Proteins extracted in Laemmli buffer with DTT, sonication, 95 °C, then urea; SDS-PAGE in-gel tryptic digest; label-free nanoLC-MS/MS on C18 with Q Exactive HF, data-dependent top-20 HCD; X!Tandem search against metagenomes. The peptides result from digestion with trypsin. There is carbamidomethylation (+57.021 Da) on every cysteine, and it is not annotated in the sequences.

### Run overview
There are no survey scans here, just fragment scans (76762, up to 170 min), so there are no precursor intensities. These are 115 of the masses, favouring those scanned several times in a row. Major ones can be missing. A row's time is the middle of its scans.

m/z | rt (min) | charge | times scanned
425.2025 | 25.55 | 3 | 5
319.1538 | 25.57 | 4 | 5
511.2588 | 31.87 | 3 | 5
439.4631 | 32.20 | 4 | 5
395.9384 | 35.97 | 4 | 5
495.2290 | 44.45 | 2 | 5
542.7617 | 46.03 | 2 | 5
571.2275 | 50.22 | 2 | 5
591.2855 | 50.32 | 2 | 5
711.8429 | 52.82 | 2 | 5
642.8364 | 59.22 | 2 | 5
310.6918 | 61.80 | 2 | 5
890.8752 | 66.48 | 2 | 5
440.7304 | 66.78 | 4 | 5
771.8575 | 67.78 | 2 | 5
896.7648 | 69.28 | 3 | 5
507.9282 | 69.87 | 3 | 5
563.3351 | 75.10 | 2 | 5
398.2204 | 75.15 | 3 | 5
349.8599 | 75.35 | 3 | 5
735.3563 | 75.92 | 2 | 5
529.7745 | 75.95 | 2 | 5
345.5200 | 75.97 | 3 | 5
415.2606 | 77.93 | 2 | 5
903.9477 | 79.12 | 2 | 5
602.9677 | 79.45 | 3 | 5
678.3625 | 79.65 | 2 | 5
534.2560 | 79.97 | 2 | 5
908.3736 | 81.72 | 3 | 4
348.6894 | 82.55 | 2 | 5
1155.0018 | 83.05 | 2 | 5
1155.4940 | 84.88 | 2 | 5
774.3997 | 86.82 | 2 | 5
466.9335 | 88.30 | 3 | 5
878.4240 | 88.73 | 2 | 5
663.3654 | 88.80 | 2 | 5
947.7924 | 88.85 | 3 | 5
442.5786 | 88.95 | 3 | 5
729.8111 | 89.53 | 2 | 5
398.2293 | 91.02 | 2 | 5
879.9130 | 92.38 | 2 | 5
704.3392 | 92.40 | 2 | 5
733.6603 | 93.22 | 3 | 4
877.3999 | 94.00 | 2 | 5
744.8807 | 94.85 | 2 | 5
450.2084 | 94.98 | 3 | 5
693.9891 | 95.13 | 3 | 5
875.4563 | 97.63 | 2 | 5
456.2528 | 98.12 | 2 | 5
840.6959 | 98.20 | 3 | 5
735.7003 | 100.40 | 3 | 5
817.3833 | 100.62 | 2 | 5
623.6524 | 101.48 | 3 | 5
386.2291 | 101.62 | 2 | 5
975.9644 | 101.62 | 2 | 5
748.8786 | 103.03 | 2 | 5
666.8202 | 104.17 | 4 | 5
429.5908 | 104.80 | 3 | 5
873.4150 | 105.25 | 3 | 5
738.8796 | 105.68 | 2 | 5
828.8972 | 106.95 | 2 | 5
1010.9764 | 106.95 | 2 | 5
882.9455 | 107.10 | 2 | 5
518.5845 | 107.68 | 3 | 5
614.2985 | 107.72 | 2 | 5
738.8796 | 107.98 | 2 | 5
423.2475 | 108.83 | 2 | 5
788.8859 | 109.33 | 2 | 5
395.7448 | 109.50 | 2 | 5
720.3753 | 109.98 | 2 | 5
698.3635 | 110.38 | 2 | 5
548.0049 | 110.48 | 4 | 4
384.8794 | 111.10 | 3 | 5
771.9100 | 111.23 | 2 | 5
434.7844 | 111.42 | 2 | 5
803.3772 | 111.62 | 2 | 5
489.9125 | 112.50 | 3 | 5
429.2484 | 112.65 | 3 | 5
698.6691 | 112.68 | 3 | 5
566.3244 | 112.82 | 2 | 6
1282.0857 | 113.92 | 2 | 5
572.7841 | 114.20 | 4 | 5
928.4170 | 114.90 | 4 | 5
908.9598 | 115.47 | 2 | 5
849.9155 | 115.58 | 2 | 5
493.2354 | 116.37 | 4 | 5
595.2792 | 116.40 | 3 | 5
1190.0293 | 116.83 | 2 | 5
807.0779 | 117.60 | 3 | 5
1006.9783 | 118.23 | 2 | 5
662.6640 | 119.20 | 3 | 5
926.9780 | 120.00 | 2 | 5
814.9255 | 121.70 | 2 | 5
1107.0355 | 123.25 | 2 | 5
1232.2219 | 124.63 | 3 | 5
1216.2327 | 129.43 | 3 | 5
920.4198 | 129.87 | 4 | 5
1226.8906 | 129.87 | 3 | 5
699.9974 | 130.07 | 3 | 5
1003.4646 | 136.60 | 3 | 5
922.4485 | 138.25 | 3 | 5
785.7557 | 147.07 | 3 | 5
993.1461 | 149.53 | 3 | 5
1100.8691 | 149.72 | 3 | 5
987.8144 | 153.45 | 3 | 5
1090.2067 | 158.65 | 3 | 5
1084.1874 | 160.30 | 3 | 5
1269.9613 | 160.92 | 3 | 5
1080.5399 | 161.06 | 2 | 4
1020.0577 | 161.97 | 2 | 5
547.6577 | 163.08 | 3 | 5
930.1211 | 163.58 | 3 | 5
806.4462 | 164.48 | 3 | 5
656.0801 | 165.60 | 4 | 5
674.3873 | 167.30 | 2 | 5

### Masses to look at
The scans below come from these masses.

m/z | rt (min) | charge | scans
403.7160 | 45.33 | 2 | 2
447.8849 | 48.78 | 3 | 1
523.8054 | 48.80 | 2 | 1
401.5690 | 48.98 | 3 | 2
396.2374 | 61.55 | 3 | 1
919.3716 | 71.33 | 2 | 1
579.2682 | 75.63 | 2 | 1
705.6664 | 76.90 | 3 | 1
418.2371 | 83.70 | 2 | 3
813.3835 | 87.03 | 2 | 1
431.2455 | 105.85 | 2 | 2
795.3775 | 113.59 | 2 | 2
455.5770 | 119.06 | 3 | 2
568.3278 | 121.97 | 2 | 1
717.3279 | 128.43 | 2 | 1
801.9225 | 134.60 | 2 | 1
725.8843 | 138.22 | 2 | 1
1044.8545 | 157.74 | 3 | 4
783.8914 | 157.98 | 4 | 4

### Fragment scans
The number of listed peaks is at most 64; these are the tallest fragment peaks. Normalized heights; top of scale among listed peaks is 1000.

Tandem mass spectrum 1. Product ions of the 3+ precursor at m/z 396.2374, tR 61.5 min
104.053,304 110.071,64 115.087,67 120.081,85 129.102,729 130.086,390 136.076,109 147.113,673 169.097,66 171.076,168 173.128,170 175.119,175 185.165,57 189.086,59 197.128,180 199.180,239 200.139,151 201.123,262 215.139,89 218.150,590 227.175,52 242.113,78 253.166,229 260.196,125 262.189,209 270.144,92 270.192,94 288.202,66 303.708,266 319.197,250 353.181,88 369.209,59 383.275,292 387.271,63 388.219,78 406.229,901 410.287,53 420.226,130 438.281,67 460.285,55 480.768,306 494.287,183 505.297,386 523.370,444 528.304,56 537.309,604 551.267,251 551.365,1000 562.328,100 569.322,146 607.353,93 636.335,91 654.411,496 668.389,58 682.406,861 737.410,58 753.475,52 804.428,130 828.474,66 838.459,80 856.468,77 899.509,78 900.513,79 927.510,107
Top candidate: LLRPAMVSTAK [almost certain, 99%]
Fragment assignments: 147.11 is y1 | 218.15 is y2 | 319.20 is y3 | 406.23 is y4 | 505.30 is y5 | 636.34 is y6 | 804.43 is y8 | 480.77 is y9(2+) | 537.31 is y10(2+) | 227.18 is b2 | 383.28 is b3 | 551.37 is b5 | 682.41 is b6 | 129.10 is y1-H2O | 130.09 is y1-NH3 | 200.14 is y2-H2O | 201.12 is y2-NH3 | 388.22 is y4-H2O | 528.30 is y10-H2O(2+) | 199.18 is a2 | 523.37 is a5 | 654.41 is a6 | 169.10 is PA internal | 171.08 is ST-H2O internal | 189.09 is ST internal | 270.19 is LR internal | 438.28 is LRPA internal | 104.05 is imm. M

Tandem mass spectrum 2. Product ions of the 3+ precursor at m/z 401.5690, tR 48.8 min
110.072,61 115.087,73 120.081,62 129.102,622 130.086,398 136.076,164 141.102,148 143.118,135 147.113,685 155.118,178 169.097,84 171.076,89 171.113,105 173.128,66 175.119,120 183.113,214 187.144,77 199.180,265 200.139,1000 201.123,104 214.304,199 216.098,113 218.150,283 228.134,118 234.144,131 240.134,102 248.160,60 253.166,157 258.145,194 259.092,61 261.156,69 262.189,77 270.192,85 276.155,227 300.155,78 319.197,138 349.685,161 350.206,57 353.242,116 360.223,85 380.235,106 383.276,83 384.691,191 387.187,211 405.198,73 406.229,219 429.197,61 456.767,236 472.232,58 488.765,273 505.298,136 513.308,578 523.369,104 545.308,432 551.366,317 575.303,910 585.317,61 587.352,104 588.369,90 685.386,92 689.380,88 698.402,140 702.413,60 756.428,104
Relative to scan 1, this peptide measures about 15.99 Da heavier. Shared peaks include scan 1's b3, b5, y1, y2, y3, y4 and y5. Moved by the same mass, divided by the ion's charge: scan 1's b6 to 698.40, y9(2+) to 488.77, y10(2+) to 545.31.
Top candidate: LLRPAM(ox)VSTAK [almost certain, 99%]
Fragment assignments: 147.11 is y1 | 218.15 is y2 | 319.20 is y3 | 406.23 is y4 | 505.30 is y5 | 488.77 is y9(2+) | 545.31 is y10(2+) | 383.28 is b3 | 551.37 is b5 | 698.40 is b6 | 129.10 is y1-H2O | 130.09 is y1-NH3 | 200.14 is y2-H2O | 201.12 is y2-NH3 | 756.43 is y8-CH4SO | 456.77 is y9-CH4SO(2+) | 513.31 is y10-CH4SO(2+) | 199.18 is a2 | 523.37 is a5 | 380.24 is precursor-CH4SO(3+) | 472.23 is RPAM(ox) internal

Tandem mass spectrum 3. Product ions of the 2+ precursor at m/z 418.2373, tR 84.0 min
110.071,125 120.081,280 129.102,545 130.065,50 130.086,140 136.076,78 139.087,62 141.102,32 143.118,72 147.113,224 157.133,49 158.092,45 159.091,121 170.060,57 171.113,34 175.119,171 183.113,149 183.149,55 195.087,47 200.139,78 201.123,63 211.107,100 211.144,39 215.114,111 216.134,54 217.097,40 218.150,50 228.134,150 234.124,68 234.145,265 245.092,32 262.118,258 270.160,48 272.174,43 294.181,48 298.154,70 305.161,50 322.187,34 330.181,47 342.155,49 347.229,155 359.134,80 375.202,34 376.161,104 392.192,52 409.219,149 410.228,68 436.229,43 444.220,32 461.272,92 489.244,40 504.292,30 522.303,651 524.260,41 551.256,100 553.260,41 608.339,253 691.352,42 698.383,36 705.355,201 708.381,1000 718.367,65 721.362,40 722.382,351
Top candidate: LNFNLSK [highly likely, 95%]
Fragment assignments: 147.11 is y1 | 234.15 is y2 | 347.23 is y3 | 461.27 is y4 | 608.34 is y5 | 722.38 is y6 | 228.13 is b2 | 375.20 is b3 | 489.24 is b4 | 129.10 is y1-H2O | 130.09 is y1-NH3 | 216.13 is y2-H2O | 705.36 is y6-NH3 | 211.11 is b2-NH3 | 200.14 is a2 | 376.16 is NFN internal | 120.08 is imm. F

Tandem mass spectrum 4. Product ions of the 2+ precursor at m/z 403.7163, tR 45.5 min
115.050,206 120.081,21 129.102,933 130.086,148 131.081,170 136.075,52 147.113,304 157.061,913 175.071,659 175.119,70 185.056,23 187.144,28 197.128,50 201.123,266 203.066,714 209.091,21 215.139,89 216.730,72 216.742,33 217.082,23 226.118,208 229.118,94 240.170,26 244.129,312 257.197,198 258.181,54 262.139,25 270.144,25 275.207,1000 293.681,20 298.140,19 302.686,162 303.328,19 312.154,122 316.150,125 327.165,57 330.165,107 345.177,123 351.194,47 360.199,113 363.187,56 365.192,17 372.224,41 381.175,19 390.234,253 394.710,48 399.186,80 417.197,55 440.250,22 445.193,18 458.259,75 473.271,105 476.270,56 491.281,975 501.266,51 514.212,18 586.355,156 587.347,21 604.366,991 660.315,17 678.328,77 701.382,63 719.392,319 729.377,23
Top candidate: SDLTDKK [almost certain, 99%]
Fragment assignments: 147.11 is y1 | 275.21 is y2 | 390.23 is y3 | 491.28 is y4 | 604.37 is y5 | 302.69 is y5(2+) | 719.39 is y6 | 360.20 is y6(2+) | 203.07 is b2 | 316.15 is b3 | 417.20 is b4 | 660.32 is b6 | 129.10 is y1-H2O | 130.09 is y1-NH3 | 257.20 is y2-H2O | 258.18 is y2-NH3 | 372.22 is y3-H2O | 473.27 is y4-H2O | 586.36 is y5-H2O | 293.68 is y5-H2O(2+) | 701.38 is y6-H2O | 351.19 is y6-H2O(2+) | 185.06 is b2-H2O | 298.14 is b3-H2O | 399.19 is b4-H2O | 514.21 is b5-H2O | 175.07 is a2 | 394.71 is precursor-H2O(2+) | 187.14 is LT-CO internal | 197.13 is LT-H2O internal | 201.12 is DL-CO internal | 215.14 is LT internal | 217.08 is TD internal | 229.12 is DL internal | 244.13 is DK internal | 312.15 is DLT-H2O internal | 327.17 is TDK-H2O internal | 330.17 is DLT internal | 345.18 is TDK internal | 445.19 is DLTD internal | 458.26 is LTDK internal

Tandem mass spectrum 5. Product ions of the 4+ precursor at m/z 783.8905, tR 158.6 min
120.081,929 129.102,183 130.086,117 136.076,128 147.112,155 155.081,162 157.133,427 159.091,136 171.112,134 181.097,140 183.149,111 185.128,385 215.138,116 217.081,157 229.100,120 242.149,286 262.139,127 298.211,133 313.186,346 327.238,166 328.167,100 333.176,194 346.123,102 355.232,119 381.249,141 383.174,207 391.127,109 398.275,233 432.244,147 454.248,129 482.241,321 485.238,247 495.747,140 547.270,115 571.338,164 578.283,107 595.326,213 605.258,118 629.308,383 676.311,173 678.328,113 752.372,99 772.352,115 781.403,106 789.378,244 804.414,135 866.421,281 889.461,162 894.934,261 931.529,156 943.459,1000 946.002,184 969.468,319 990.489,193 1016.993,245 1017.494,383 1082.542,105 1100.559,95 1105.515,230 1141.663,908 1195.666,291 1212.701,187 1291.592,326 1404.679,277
Top candidate: unknown

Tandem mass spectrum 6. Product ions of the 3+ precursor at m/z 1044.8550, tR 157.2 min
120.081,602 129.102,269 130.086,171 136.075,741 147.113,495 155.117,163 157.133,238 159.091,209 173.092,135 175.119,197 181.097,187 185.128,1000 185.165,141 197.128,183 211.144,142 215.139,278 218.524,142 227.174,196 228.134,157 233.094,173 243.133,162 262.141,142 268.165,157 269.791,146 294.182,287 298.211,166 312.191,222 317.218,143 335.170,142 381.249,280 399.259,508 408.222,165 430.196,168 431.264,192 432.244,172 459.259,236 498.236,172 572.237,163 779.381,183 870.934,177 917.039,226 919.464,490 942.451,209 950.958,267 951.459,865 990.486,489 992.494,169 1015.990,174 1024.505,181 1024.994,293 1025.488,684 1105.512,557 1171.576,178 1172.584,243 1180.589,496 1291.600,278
Top candidate: unidentified

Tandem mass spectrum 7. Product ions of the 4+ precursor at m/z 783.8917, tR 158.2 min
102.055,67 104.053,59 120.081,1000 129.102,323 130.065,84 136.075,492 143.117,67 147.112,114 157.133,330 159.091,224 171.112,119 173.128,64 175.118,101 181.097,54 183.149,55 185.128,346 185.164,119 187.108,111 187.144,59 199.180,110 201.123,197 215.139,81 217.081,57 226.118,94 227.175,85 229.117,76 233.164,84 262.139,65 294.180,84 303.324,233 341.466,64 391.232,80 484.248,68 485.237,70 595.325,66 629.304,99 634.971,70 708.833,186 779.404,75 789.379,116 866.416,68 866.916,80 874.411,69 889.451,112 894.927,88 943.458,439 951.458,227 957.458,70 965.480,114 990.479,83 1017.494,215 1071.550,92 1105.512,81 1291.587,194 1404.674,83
Top candidate: unassigned

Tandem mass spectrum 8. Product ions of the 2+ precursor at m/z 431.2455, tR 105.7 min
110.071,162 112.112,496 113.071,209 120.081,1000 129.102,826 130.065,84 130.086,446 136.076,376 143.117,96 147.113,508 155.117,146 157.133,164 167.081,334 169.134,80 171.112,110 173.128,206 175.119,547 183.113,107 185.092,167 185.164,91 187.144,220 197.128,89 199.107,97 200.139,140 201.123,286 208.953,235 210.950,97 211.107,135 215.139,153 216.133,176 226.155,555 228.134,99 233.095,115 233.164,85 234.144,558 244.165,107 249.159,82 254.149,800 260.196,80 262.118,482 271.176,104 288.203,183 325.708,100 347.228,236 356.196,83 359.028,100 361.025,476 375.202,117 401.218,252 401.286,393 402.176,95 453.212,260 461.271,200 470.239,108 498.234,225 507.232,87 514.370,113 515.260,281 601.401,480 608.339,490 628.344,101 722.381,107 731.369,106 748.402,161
Against scan 3, the neutral mass is about 26.02 Da heavier. Shared peaks include that scan's y1, y2, y3, y4, y5 and y6. Moved by the same mass: scan 3's b2 to 254.15, b3 to 401.22, b4 to 515.26.
Top candidate: (+26)-LNFNLSK [more likely than not, 75%]
Fragment assignments: 147.11 is y1 | 234.14 is y2 | 347.23 is y3 | 461.27 is y4 | 608.34 is y5 | 722.38 is y6 | 254.15 is b2 | 401.22 is b3 | 515.26 is b4 | 628.34 is b5 | 129.10 is y1-H2O | 130.09 is y1-NH3 | 216.13 is y2-H2O | 498.23 is b4-NH3 | 112.11 is a1 | 226.16 is a2 | 173.13 is LS-CO internal | 183.11 is LS-H2O internal | 200.14 is NL-CO internal | 201.12 is LS internal | 228.13 is NL internal | 262.12 is NF internal | 375.20 is FNL internal | 120.08 is imm. F

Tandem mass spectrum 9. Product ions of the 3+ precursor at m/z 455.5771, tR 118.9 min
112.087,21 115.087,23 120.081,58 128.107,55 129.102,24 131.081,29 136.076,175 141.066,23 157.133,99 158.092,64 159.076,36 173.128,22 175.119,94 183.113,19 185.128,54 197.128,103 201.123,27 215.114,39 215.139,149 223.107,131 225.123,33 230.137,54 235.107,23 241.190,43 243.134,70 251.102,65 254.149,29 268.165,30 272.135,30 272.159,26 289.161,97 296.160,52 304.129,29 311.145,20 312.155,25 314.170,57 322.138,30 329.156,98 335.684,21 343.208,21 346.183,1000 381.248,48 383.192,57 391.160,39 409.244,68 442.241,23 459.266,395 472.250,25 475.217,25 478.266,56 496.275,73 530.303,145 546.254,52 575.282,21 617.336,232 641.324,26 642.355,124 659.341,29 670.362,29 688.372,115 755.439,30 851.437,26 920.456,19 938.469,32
Top candidate: ELALSYASAIGGGR [almost certain, 99%]
Fragment assignments: 175.12 is y1 | 289.16 is y3 | 346.18 is y4 | 459.27 is y5 | 230.14 is y5(2+) | 530.30 is y6 | 617.34 is y7 | 688.37 is y8 | 851.44 is y9 | 938.47 is y10 | 243.13 is b2 | 314.17 is b3 | 158.09 is y1-NH3 | 215.11 is y2-NH3 | 272.14 is y3-NH3 | 329.16 is y4-NH3 | 442.24 is y5-NH3 | 670.36 is y8-H2O | 335.68 is y8-H2O(2+) | 920.46 is y10-H2O | 225.12 is b2-H2O | 296.16 is b3-H2O | 409.24 is b4-H2O | 496.28 is b5-H2O | 659.34 is b6-H2O | 215.14 is a2 | 131.08 is AS-CO internal | 141.07 is AS-H2O internal | 157.13 is LA-CO internal | 159.08 is AS internal | 173.13 is LS-CO internal | 183.11 is LS-H2O internal | 185.13 is LA internal | 201.12 is LS internal | 223.11 is SY-CO internal | 235.11 is YA internal | 251.10 is SY internal | 254.15 is ALS-H2O internal | 272.16 is ALS internal | 304.13 is SYA-H2O internal | 322.14 is SYA internal | 112.09 is imm. R-NH3 | 136.08 is imm. Y

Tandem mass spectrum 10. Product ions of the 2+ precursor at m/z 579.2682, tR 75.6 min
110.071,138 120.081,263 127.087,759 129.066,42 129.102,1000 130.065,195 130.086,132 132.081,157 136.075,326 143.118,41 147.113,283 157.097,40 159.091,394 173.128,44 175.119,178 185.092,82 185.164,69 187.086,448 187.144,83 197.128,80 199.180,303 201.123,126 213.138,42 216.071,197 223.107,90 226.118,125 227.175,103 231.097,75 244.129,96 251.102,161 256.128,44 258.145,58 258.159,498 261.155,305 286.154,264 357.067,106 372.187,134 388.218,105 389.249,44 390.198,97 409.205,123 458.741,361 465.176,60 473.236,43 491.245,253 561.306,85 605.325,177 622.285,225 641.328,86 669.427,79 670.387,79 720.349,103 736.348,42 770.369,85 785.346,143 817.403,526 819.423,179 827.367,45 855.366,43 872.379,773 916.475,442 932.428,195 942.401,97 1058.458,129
Top candidate: VWSYMTENK [almost certain, 99%]
Fragment assignments: 147.11 is y1 | 261.16 is y2 | 390.20 is y3 | 491.25 is y4 | 622.29 is y5 | 785.35 is y6 | 872.38 is y7 | 1058.46 is y8 | 286.15 is b2 | 129.10 is y1-H2O | 130.09 is y1-NH3 | 244.13 is y2-NH3 | 372.19 is y3-H2O | 473.24 is y4-H2O | 258.16 is a2 | 136.08 is imm. Y | 159.09 is imm. W

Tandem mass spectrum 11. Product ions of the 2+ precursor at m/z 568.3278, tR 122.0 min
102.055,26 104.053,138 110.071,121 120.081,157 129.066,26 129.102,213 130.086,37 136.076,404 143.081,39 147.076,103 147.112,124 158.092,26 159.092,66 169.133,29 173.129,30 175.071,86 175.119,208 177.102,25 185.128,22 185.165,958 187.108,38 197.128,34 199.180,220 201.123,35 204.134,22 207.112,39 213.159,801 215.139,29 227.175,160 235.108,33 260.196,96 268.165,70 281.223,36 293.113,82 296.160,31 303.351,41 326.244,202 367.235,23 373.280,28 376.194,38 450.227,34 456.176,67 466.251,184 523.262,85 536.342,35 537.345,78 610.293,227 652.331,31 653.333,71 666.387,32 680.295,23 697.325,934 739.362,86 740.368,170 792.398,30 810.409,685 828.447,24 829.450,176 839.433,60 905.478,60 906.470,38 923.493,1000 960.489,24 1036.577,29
Top candidate: VILLSSFSNR [almost certain, 99%]
Fragment assignments: 175.12 is y1 | 376.19 is y3 | 523.26 is y4 | 610.29 is y5 | 697.33 is y6 | 810.41 is y7 | 923.49 is y8 | 1036.58 is y9 | 213.16 is b2 | 326.24 is b3 | 158.09 is y1-NH3 | 680.30 is y6-NH3 | 792.40 is y7-H2O | 905.48 is y8-H2O | 906.47 is y8-NH3 | 185.17 is a2 | 147.08 is SS-CO internal | 173.13 is LS-CO internal | 175.07 is SS internal | 199.18 is IL-CO internal | 201.12 is LS internal | 207.11 is SF-CO internal | 227.18 is IL internal | 235.11 is SF internal | 120.08 is imm. F

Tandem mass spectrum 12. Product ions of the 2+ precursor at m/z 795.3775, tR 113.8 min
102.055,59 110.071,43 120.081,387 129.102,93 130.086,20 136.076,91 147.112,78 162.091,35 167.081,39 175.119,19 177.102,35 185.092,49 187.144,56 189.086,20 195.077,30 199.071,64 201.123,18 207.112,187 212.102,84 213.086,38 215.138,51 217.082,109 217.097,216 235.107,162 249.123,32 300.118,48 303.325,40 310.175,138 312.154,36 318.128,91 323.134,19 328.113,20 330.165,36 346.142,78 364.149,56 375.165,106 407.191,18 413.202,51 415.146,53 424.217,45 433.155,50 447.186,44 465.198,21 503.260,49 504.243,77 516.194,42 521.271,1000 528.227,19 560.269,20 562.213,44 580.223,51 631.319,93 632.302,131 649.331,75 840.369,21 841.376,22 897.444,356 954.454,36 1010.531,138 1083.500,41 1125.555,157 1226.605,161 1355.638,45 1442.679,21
Top candidate: YAETDLTFQPNYK [almost certain, 99%]
Fragment assignments: 147.11 is y1 | 310.18 is y2 | 424.22 is y3 | 521.27 is y4 | 649.33 is y5 | 897.44 is y7 | 1010.53 is y8 | 1125.56 is y9 | 1226.61 is y10 | 1355.64 is y11 | 235.11 is b2 | 364.15 is b3 | 465.20 is b4 | 580.22 is b5 | 129.10 is y1-H2O | 130.09 is y1-NH3 | 407.19 is y3-NH3 | 503.26 is y4-H2O | 504.24 is y4-NH3 | 632.30 is y5-NH3 | 217.10 is b2-H2O | 346.14 is b3-H2O | 447.19 is b4-H2O | 562.21 is b5-H2O | 207.11 is a2 | 187.14 is LT-CO internal | 189.09 is TD-CO internal | 199.07 is TD-H2O internal | 212.10 is PN internal | 215.14 is LT internal | 217.08 is TD internal | 249.12 is TF internal | 312.15 is TDL-H2O internal | 330.17 is TDL internal | 375.17 is PNY internal | 102.06 is imm. E | 120.08 is imm. F | 136.08 is imm. Y

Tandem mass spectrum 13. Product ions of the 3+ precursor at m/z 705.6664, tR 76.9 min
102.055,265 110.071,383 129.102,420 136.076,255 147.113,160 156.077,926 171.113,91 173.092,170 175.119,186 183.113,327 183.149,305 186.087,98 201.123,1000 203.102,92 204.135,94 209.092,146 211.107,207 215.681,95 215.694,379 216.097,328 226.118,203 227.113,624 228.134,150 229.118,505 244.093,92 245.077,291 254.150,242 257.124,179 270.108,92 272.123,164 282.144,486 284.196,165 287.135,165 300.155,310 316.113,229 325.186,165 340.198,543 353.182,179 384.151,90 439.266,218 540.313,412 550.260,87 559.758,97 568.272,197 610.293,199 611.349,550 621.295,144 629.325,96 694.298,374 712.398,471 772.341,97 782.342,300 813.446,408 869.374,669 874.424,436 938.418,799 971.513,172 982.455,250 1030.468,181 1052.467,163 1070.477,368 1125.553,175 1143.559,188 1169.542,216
Top candidate: EVAANTADEAGDGTTTATVLAH [almost certain, 99%]
Fragment assignments: 156.08 is y1 | 227.11 is y2 | 340.20 is y3 | 439.27 is y4 | 540.31 is y5 | 611.35 is y6 | 712.40 is y7 | 813.45 is y8 | 971.51 is y10 | 1143.56 is y12 | 229.12 is b2 | 300.16 is b3 | 772.34 is b8 | 1125.55 is y12-H2O | 211.11 is b2-H2O | 282.14 is b3-H2O | 353.18 is b4-H2O | 568.27 is b6-H2O | 102.06 is a1 | 201.12 is a2 | 171.11 is VA internal | 173.09 is TA internal | 186.09 is AN internal | 203.10 is TT internal | 216.10 is NT internal | 244.09 is AGD internal | 245.08 is DE internal | 257.12 is AAN internal | 284.20 is VLA internal | 287.14 is ANT internal | 316.11 is ADE internal | 110.07 is imm. H

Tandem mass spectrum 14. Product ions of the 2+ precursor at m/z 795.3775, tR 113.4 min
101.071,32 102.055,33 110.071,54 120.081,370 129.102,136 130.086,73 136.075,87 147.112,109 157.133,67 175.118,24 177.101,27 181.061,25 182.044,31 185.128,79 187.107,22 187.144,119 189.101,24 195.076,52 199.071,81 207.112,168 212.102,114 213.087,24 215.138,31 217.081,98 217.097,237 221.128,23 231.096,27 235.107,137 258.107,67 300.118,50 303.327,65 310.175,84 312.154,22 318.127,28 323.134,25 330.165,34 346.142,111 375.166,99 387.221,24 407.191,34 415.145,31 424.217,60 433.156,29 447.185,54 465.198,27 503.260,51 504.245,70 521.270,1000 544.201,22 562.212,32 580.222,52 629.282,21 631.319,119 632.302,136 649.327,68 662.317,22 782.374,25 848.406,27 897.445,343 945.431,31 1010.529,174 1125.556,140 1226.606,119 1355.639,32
The same precursor as scan 12 and at about the same time. The peaks in common include that scan's y3, y4, y5, y7, y8, y9, y10 and y11.
Top candidate: YAETDLTFQPNYK [almost certain, 99%]
Fragment assignments: 147.11 is y1 | 310.18 is y2 | 424.22 is y3 | 521.27 is y4 | 649.33 is y5 | 897.45 is y7 | 1010.53 is y8 | 1125.56 is y9 | 1226.61 is y10 | 1355.64 is y11 | 235.11 is b2 | 465.20 is b4 | 580.22 is b5 | 129.10 is y1-H2O | 130.09 is y1-NH3 | 407.19 is y3-NH3 | 503.26 is y4-H2O | 504.25 is y4-NH3 | 632.30 is y5-NH3 | 217.10 is b2-H2O | 346.14 is b3-H2O | 447.19 is b4-H2O | 562.21 is b5-H2O | 207.11 is a2 | 187.14 is LT-CO internal | 199.07 is TD-H2O internal | 212.10 is PN internal | 213.09 is ET-H2O internal | 215.14 is LT internal | 217.08 is TD internal | 231.10 is ET internal | 312.15 is TDL-H2O internal | 330.17 is TDL internal | 375.17 is PNY internal | 101.07 is imm. Q | 102.06 is imm. E | 120.08 is imm. F | 136.08 is imm. Y

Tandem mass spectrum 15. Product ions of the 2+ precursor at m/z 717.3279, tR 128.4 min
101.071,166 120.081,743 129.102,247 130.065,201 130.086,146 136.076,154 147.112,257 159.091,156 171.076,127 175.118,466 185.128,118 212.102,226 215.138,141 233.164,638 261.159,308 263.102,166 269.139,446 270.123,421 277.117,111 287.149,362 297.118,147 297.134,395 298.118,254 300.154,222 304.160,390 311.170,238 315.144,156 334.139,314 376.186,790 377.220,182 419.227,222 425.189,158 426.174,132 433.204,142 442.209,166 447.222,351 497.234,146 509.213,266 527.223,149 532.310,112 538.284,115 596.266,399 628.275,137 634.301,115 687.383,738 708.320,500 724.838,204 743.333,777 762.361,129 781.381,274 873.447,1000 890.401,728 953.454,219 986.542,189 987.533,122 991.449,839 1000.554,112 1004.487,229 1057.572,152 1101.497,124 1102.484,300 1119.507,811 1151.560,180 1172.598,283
Top candidate: none found

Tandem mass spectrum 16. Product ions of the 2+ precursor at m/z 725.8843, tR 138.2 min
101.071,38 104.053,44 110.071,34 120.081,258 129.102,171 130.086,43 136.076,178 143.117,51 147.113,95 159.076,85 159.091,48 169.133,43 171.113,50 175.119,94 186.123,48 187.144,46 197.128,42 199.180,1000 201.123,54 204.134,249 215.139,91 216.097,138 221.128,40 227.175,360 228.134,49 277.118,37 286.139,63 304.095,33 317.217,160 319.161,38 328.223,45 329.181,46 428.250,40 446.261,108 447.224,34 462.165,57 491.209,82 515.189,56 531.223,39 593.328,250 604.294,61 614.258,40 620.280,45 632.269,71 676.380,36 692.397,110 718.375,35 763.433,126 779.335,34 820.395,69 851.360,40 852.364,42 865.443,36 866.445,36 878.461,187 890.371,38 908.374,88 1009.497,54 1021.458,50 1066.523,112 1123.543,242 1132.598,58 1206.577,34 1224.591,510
Top candidate: LITGGMDAVFEIGK [almost certain, 99%]
Fragment assignments: 147.11 is y1 | 204.13 is y2 | 317.22 is y3 | 446.26 is y4 | 593.33 is y5 | 692.40 is y6 | 763.43 is y7 | 878.46 is y8 | 1009.50 is y9 | 1066.52 is y10 | 1123.54 is y11 | 1224.59 is y12 | 227.18 is b2 | 328.22 is b3 | 129.10 is y1-H2O | 130.09 is y1-NH3 | 186.12 is y2-H2O | 428.25 is y4-H2O | 1206.58 is y12-H2O | 199.18 is a2 | 143.12 is AV-CO internal | 159.08 is TG internal | 171.11 is AV internal | 187.14 is IT-CO internal | 197.13 is IT-H2O internal | 215.14 is IT internal | 216.10 is TGG internal | 277.12 is FE internal | 286.14 is DAV internal | 304.10 is GMD internal | 329.18 is ITGG internal | 447.22 is AVFE internal | 104.05 is imm. M | 120.08 is imm. F

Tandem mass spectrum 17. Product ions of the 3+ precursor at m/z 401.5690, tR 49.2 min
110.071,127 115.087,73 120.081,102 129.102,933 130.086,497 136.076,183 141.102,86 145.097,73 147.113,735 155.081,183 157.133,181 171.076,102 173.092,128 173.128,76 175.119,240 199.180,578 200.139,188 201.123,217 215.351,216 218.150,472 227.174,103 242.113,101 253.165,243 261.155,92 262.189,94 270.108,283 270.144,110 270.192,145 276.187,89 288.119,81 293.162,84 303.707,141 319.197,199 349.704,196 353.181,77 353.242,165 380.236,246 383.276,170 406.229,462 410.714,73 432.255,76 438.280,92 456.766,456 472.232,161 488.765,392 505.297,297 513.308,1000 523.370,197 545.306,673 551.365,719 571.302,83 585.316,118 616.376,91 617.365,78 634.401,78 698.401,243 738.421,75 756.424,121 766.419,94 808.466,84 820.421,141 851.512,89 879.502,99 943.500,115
Same precursor as scan 2 and at about the same time. The peaks in common include scan 2's b6, y1, y2, y3, y4, y5, y9(2+) and y10(2+).
Top candidate: LLRPAM(ox)VSTAK [almost certain, 99%]
Fragment assignments: 147.11 is y1 | 218.15 is y2 | 319.20 is y3 | 406.23 is y4 | 505.30 is y5 | 820.42 is y8 | 410.71 is y8(2+) | 488.77 is y9(2+) | 545.31 is y10(2+) | 227.17 is b2 | 383.28 is b3 | 551.37 is b5 | 276.19 is b5(2+) | 698.40 is b6 | 349.70 is b6(2+) | 129.10 is y1-H2O | 130.09 is y1-NH3 | 200.14 is y2-H2O | 201.12 is y2-NH3 | 353.18 is y7-H2O(2+) | 756.42 is y8-CH4SO | 456.77 is y9-CH4SO(2+) | 513.31 is y10-CH4SO(2+) | 634.40 is b6-CH4SO | 199.18 is a2 | 523.37 is a5 | 380.24 is precursor-CH4SO(3+) | 145.10 is TA-CO internal | 155.08 is TA-H2O internal | 173.09 is TA internal | 270.19 is LR internal | 438.28 is LRPA internal | 472.23 is RPAM(ox) internal

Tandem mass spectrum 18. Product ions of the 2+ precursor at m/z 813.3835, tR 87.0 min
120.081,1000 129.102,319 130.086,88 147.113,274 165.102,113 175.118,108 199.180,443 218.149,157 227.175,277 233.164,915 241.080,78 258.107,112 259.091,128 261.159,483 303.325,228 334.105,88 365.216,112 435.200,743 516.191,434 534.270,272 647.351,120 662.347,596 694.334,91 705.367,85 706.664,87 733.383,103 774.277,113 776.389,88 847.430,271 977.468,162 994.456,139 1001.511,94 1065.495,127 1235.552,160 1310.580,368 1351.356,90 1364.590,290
Top candidate: no confident match

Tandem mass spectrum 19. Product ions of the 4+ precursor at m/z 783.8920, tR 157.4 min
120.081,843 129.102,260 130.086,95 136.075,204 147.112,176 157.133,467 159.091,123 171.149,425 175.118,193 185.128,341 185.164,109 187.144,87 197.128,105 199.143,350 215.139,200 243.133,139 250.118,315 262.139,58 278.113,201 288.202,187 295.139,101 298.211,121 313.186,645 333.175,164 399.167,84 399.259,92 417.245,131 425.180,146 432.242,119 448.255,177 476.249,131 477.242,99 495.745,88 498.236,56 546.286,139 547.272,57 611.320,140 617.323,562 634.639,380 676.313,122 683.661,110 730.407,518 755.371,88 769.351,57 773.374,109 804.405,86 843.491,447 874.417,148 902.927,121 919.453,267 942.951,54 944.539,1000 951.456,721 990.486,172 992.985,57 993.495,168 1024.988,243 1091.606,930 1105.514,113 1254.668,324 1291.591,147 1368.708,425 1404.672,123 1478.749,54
Top candidate: none found

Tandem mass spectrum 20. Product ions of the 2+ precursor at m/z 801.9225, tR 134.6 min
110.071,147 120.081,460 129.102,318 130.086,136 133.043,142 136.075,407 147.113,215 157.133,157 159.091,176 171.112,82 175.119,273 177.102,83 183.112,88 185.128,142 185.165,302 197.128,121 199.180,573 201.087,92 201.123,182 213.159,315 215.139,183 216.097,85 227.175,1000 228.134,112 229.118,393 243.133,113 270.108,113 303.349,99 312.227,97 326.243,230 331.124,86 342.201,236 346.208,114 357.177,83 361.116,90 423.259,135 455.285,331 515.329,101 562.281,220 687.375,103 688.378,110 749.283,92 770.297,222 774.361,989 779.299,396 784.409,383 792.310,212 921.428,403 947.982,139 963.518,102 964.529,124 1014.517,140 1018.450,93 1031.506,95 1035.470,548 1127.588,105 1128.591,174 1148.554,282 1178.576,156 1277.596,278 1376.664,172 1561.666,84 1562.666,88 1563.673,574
Top candidate: LLVEINFPDSDK(fo)GK [about even, 60%] or LLVEINFPDS(fo)DKGK [less likely, 30%]
Fragment assignments for the leading candidate: 147.11 is y1 | 562.28 is y5 | 774.36 is y7 | 921.43 is y8 | 1035.47 is y9 | 1148.55 is y10 | 1277.60 is y11 | 1376.66 is y12 | 227.18 is b2 | 326.24 is b3 | 455.29 is b4 | 1128.59 is b10 | 129.10 is y1-H2O | 130.09 is y1-NH3 | 1018.45 is y9-NH3 | 199.18 is a2 | 185.17 is LV-CO internal | 201.12 is VE-CO internal | 213.16 is LV internal | 215.14 is EI-CO internal | 228.13 is IN internal | 229.12 is VE internal | 243.13 is EI internal | 342.20 is LVE internal | 357.18 is EIN internal | 120.08 is imm. F

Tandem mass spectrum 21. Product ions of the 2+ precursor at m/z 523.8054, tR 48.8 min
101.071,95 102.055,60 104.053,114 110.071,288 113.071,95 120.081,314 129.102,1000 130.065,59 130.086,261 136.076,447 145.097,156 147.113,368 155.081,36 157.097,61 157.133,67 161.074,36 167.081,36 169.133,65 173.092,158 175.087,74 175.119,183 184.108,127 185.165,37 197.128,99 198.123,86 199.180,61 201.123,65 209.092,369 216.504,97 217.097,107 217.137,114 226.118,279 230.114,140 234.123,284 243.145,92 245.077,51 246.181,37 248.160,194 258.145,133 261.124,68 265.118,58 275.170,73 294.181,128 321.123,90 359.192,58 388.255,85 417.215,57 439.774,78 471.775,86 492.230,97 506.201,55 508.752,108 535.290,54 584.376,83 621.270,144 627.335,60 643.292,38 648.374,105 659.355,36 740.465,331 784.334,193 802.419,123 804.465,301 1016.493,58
Top candidate: NKGVLM(ox)LQK [almost certain, 99%]
Fragment assignments: 147.11 is y1 | 275.17 is y2 | 388.26 is y3 | 535.29 is y4 | 648.37 is y5 | 804.47 is y7 | 243.15 is b2 | 659.36 is b6 | 129.10 is y1-H2O | 130.09 is y1-NH3 | 258.15 is y2-NH3 | 584.38 is y5-CH4SO | 740.47 is y7-CH4SO | 226.12 is b2-NH3 | 417.22 is GVLM(ox) internal | 101.07 is imm. Q | 104.05 is imm. M

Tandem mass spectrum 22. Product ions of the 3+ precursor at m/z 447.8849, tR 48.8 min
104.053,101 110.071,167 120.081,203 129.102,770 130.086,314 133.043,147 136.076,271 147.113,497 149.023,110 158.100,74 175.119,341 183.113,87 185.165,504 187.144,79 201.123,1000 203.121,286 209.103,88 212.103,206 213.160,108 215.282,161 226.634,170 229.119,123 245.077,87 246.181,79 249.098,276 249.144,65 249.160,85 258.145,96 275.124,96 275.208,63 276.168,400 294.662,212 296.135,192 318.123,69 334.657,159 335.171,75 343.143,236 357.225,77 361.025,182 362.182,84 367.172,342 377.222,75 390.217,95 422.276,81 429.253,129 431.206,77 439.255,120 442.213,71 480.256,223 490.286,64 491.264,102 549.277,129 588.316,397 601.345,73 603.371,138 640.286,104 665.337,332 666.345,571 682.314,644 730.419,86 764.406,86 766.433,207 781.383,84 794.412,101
Top candidate: SAHALCNPNMVK [almost certain, 99%]
Fragment assignments: 147.11 is y1 | 246.18 is y2 | 377.22 is y3 | 491.26 is y4 | 588.32 is y5 | 294.66 is y5(2+) | 296.14 is b3 | 367.17 is b4 | 480.26 is b5 | 640.29 is b6 | 129.10 is y1-H2O | 130.09 is y1-NH3 | 442.21 is precursor-NH3(3+) | 343.14 is PNM internal | 104.05 is imm. M | 110.07 is imm. H | 133.04 is imm. C(cam)

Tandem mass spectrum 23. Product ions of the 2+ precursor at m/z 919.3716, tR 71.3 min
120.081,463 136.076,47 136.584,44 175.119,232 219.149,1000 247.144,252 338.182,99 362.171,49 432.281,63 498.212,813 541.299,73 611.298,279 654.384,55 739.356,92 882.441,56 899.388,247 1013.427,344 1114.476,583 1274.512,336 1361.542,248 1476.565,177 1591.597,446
Top candidate: FVDDSCTNCQICYR [almost certain, 99%]
Fragment assignments: 175.12 is y1 | 338.18 is y2 | 498.21 is y3 | 611.30 is y4 | 739.36 is y5 | 899.39 is y6 | 1013.43 is y7 | 1114.48 is y8 | 1274.51 is y9 | 1361.54 is y10 | 1476.57 is y11 | 1591.60 is y12 | 247.14 is b2 | 362.17 is b3 | 219.15 is a2 | 120.08 is imm. F | 136.08 is imm. Y

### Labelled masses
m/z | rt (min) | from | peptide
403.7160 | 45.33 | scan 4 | SDLTDKK
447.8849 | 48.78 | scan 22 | SAHALCNPNMVK
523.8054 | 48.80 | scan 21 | NKGVLM(ox)LQK
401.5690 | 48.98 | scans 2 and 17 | LLRPAM(ox)VSTAK
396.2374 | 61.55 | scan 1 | LLRPAMVSTAK
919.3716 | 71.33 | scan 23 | FVDDSCTNCQICYR
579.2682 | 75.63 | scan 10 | VWSYMTENK
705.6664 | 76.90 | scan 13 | EVAANTADEAGDGTTTATVLAH
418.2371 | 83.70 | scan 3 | LNFNLSK
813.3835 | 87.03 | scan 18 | unknown
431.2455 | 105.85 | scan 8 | (+26)-LNFNLSK (uncertain)
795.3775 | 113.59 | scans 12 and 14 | YAETDLTFQPNYK
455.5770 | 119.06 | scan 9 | ELALSYASAIGGGR
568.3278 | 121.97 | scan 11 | VILLSSFSNR
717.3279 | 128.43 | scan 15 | unknown
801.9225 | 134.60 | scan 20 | LLVEINFPDSDK(fo)GK (site uncertain)
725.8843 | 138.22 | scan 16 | LITGGMDAVFEIGK
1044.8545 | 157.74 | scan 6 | unknown
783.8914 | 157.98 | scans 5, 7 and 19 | unknown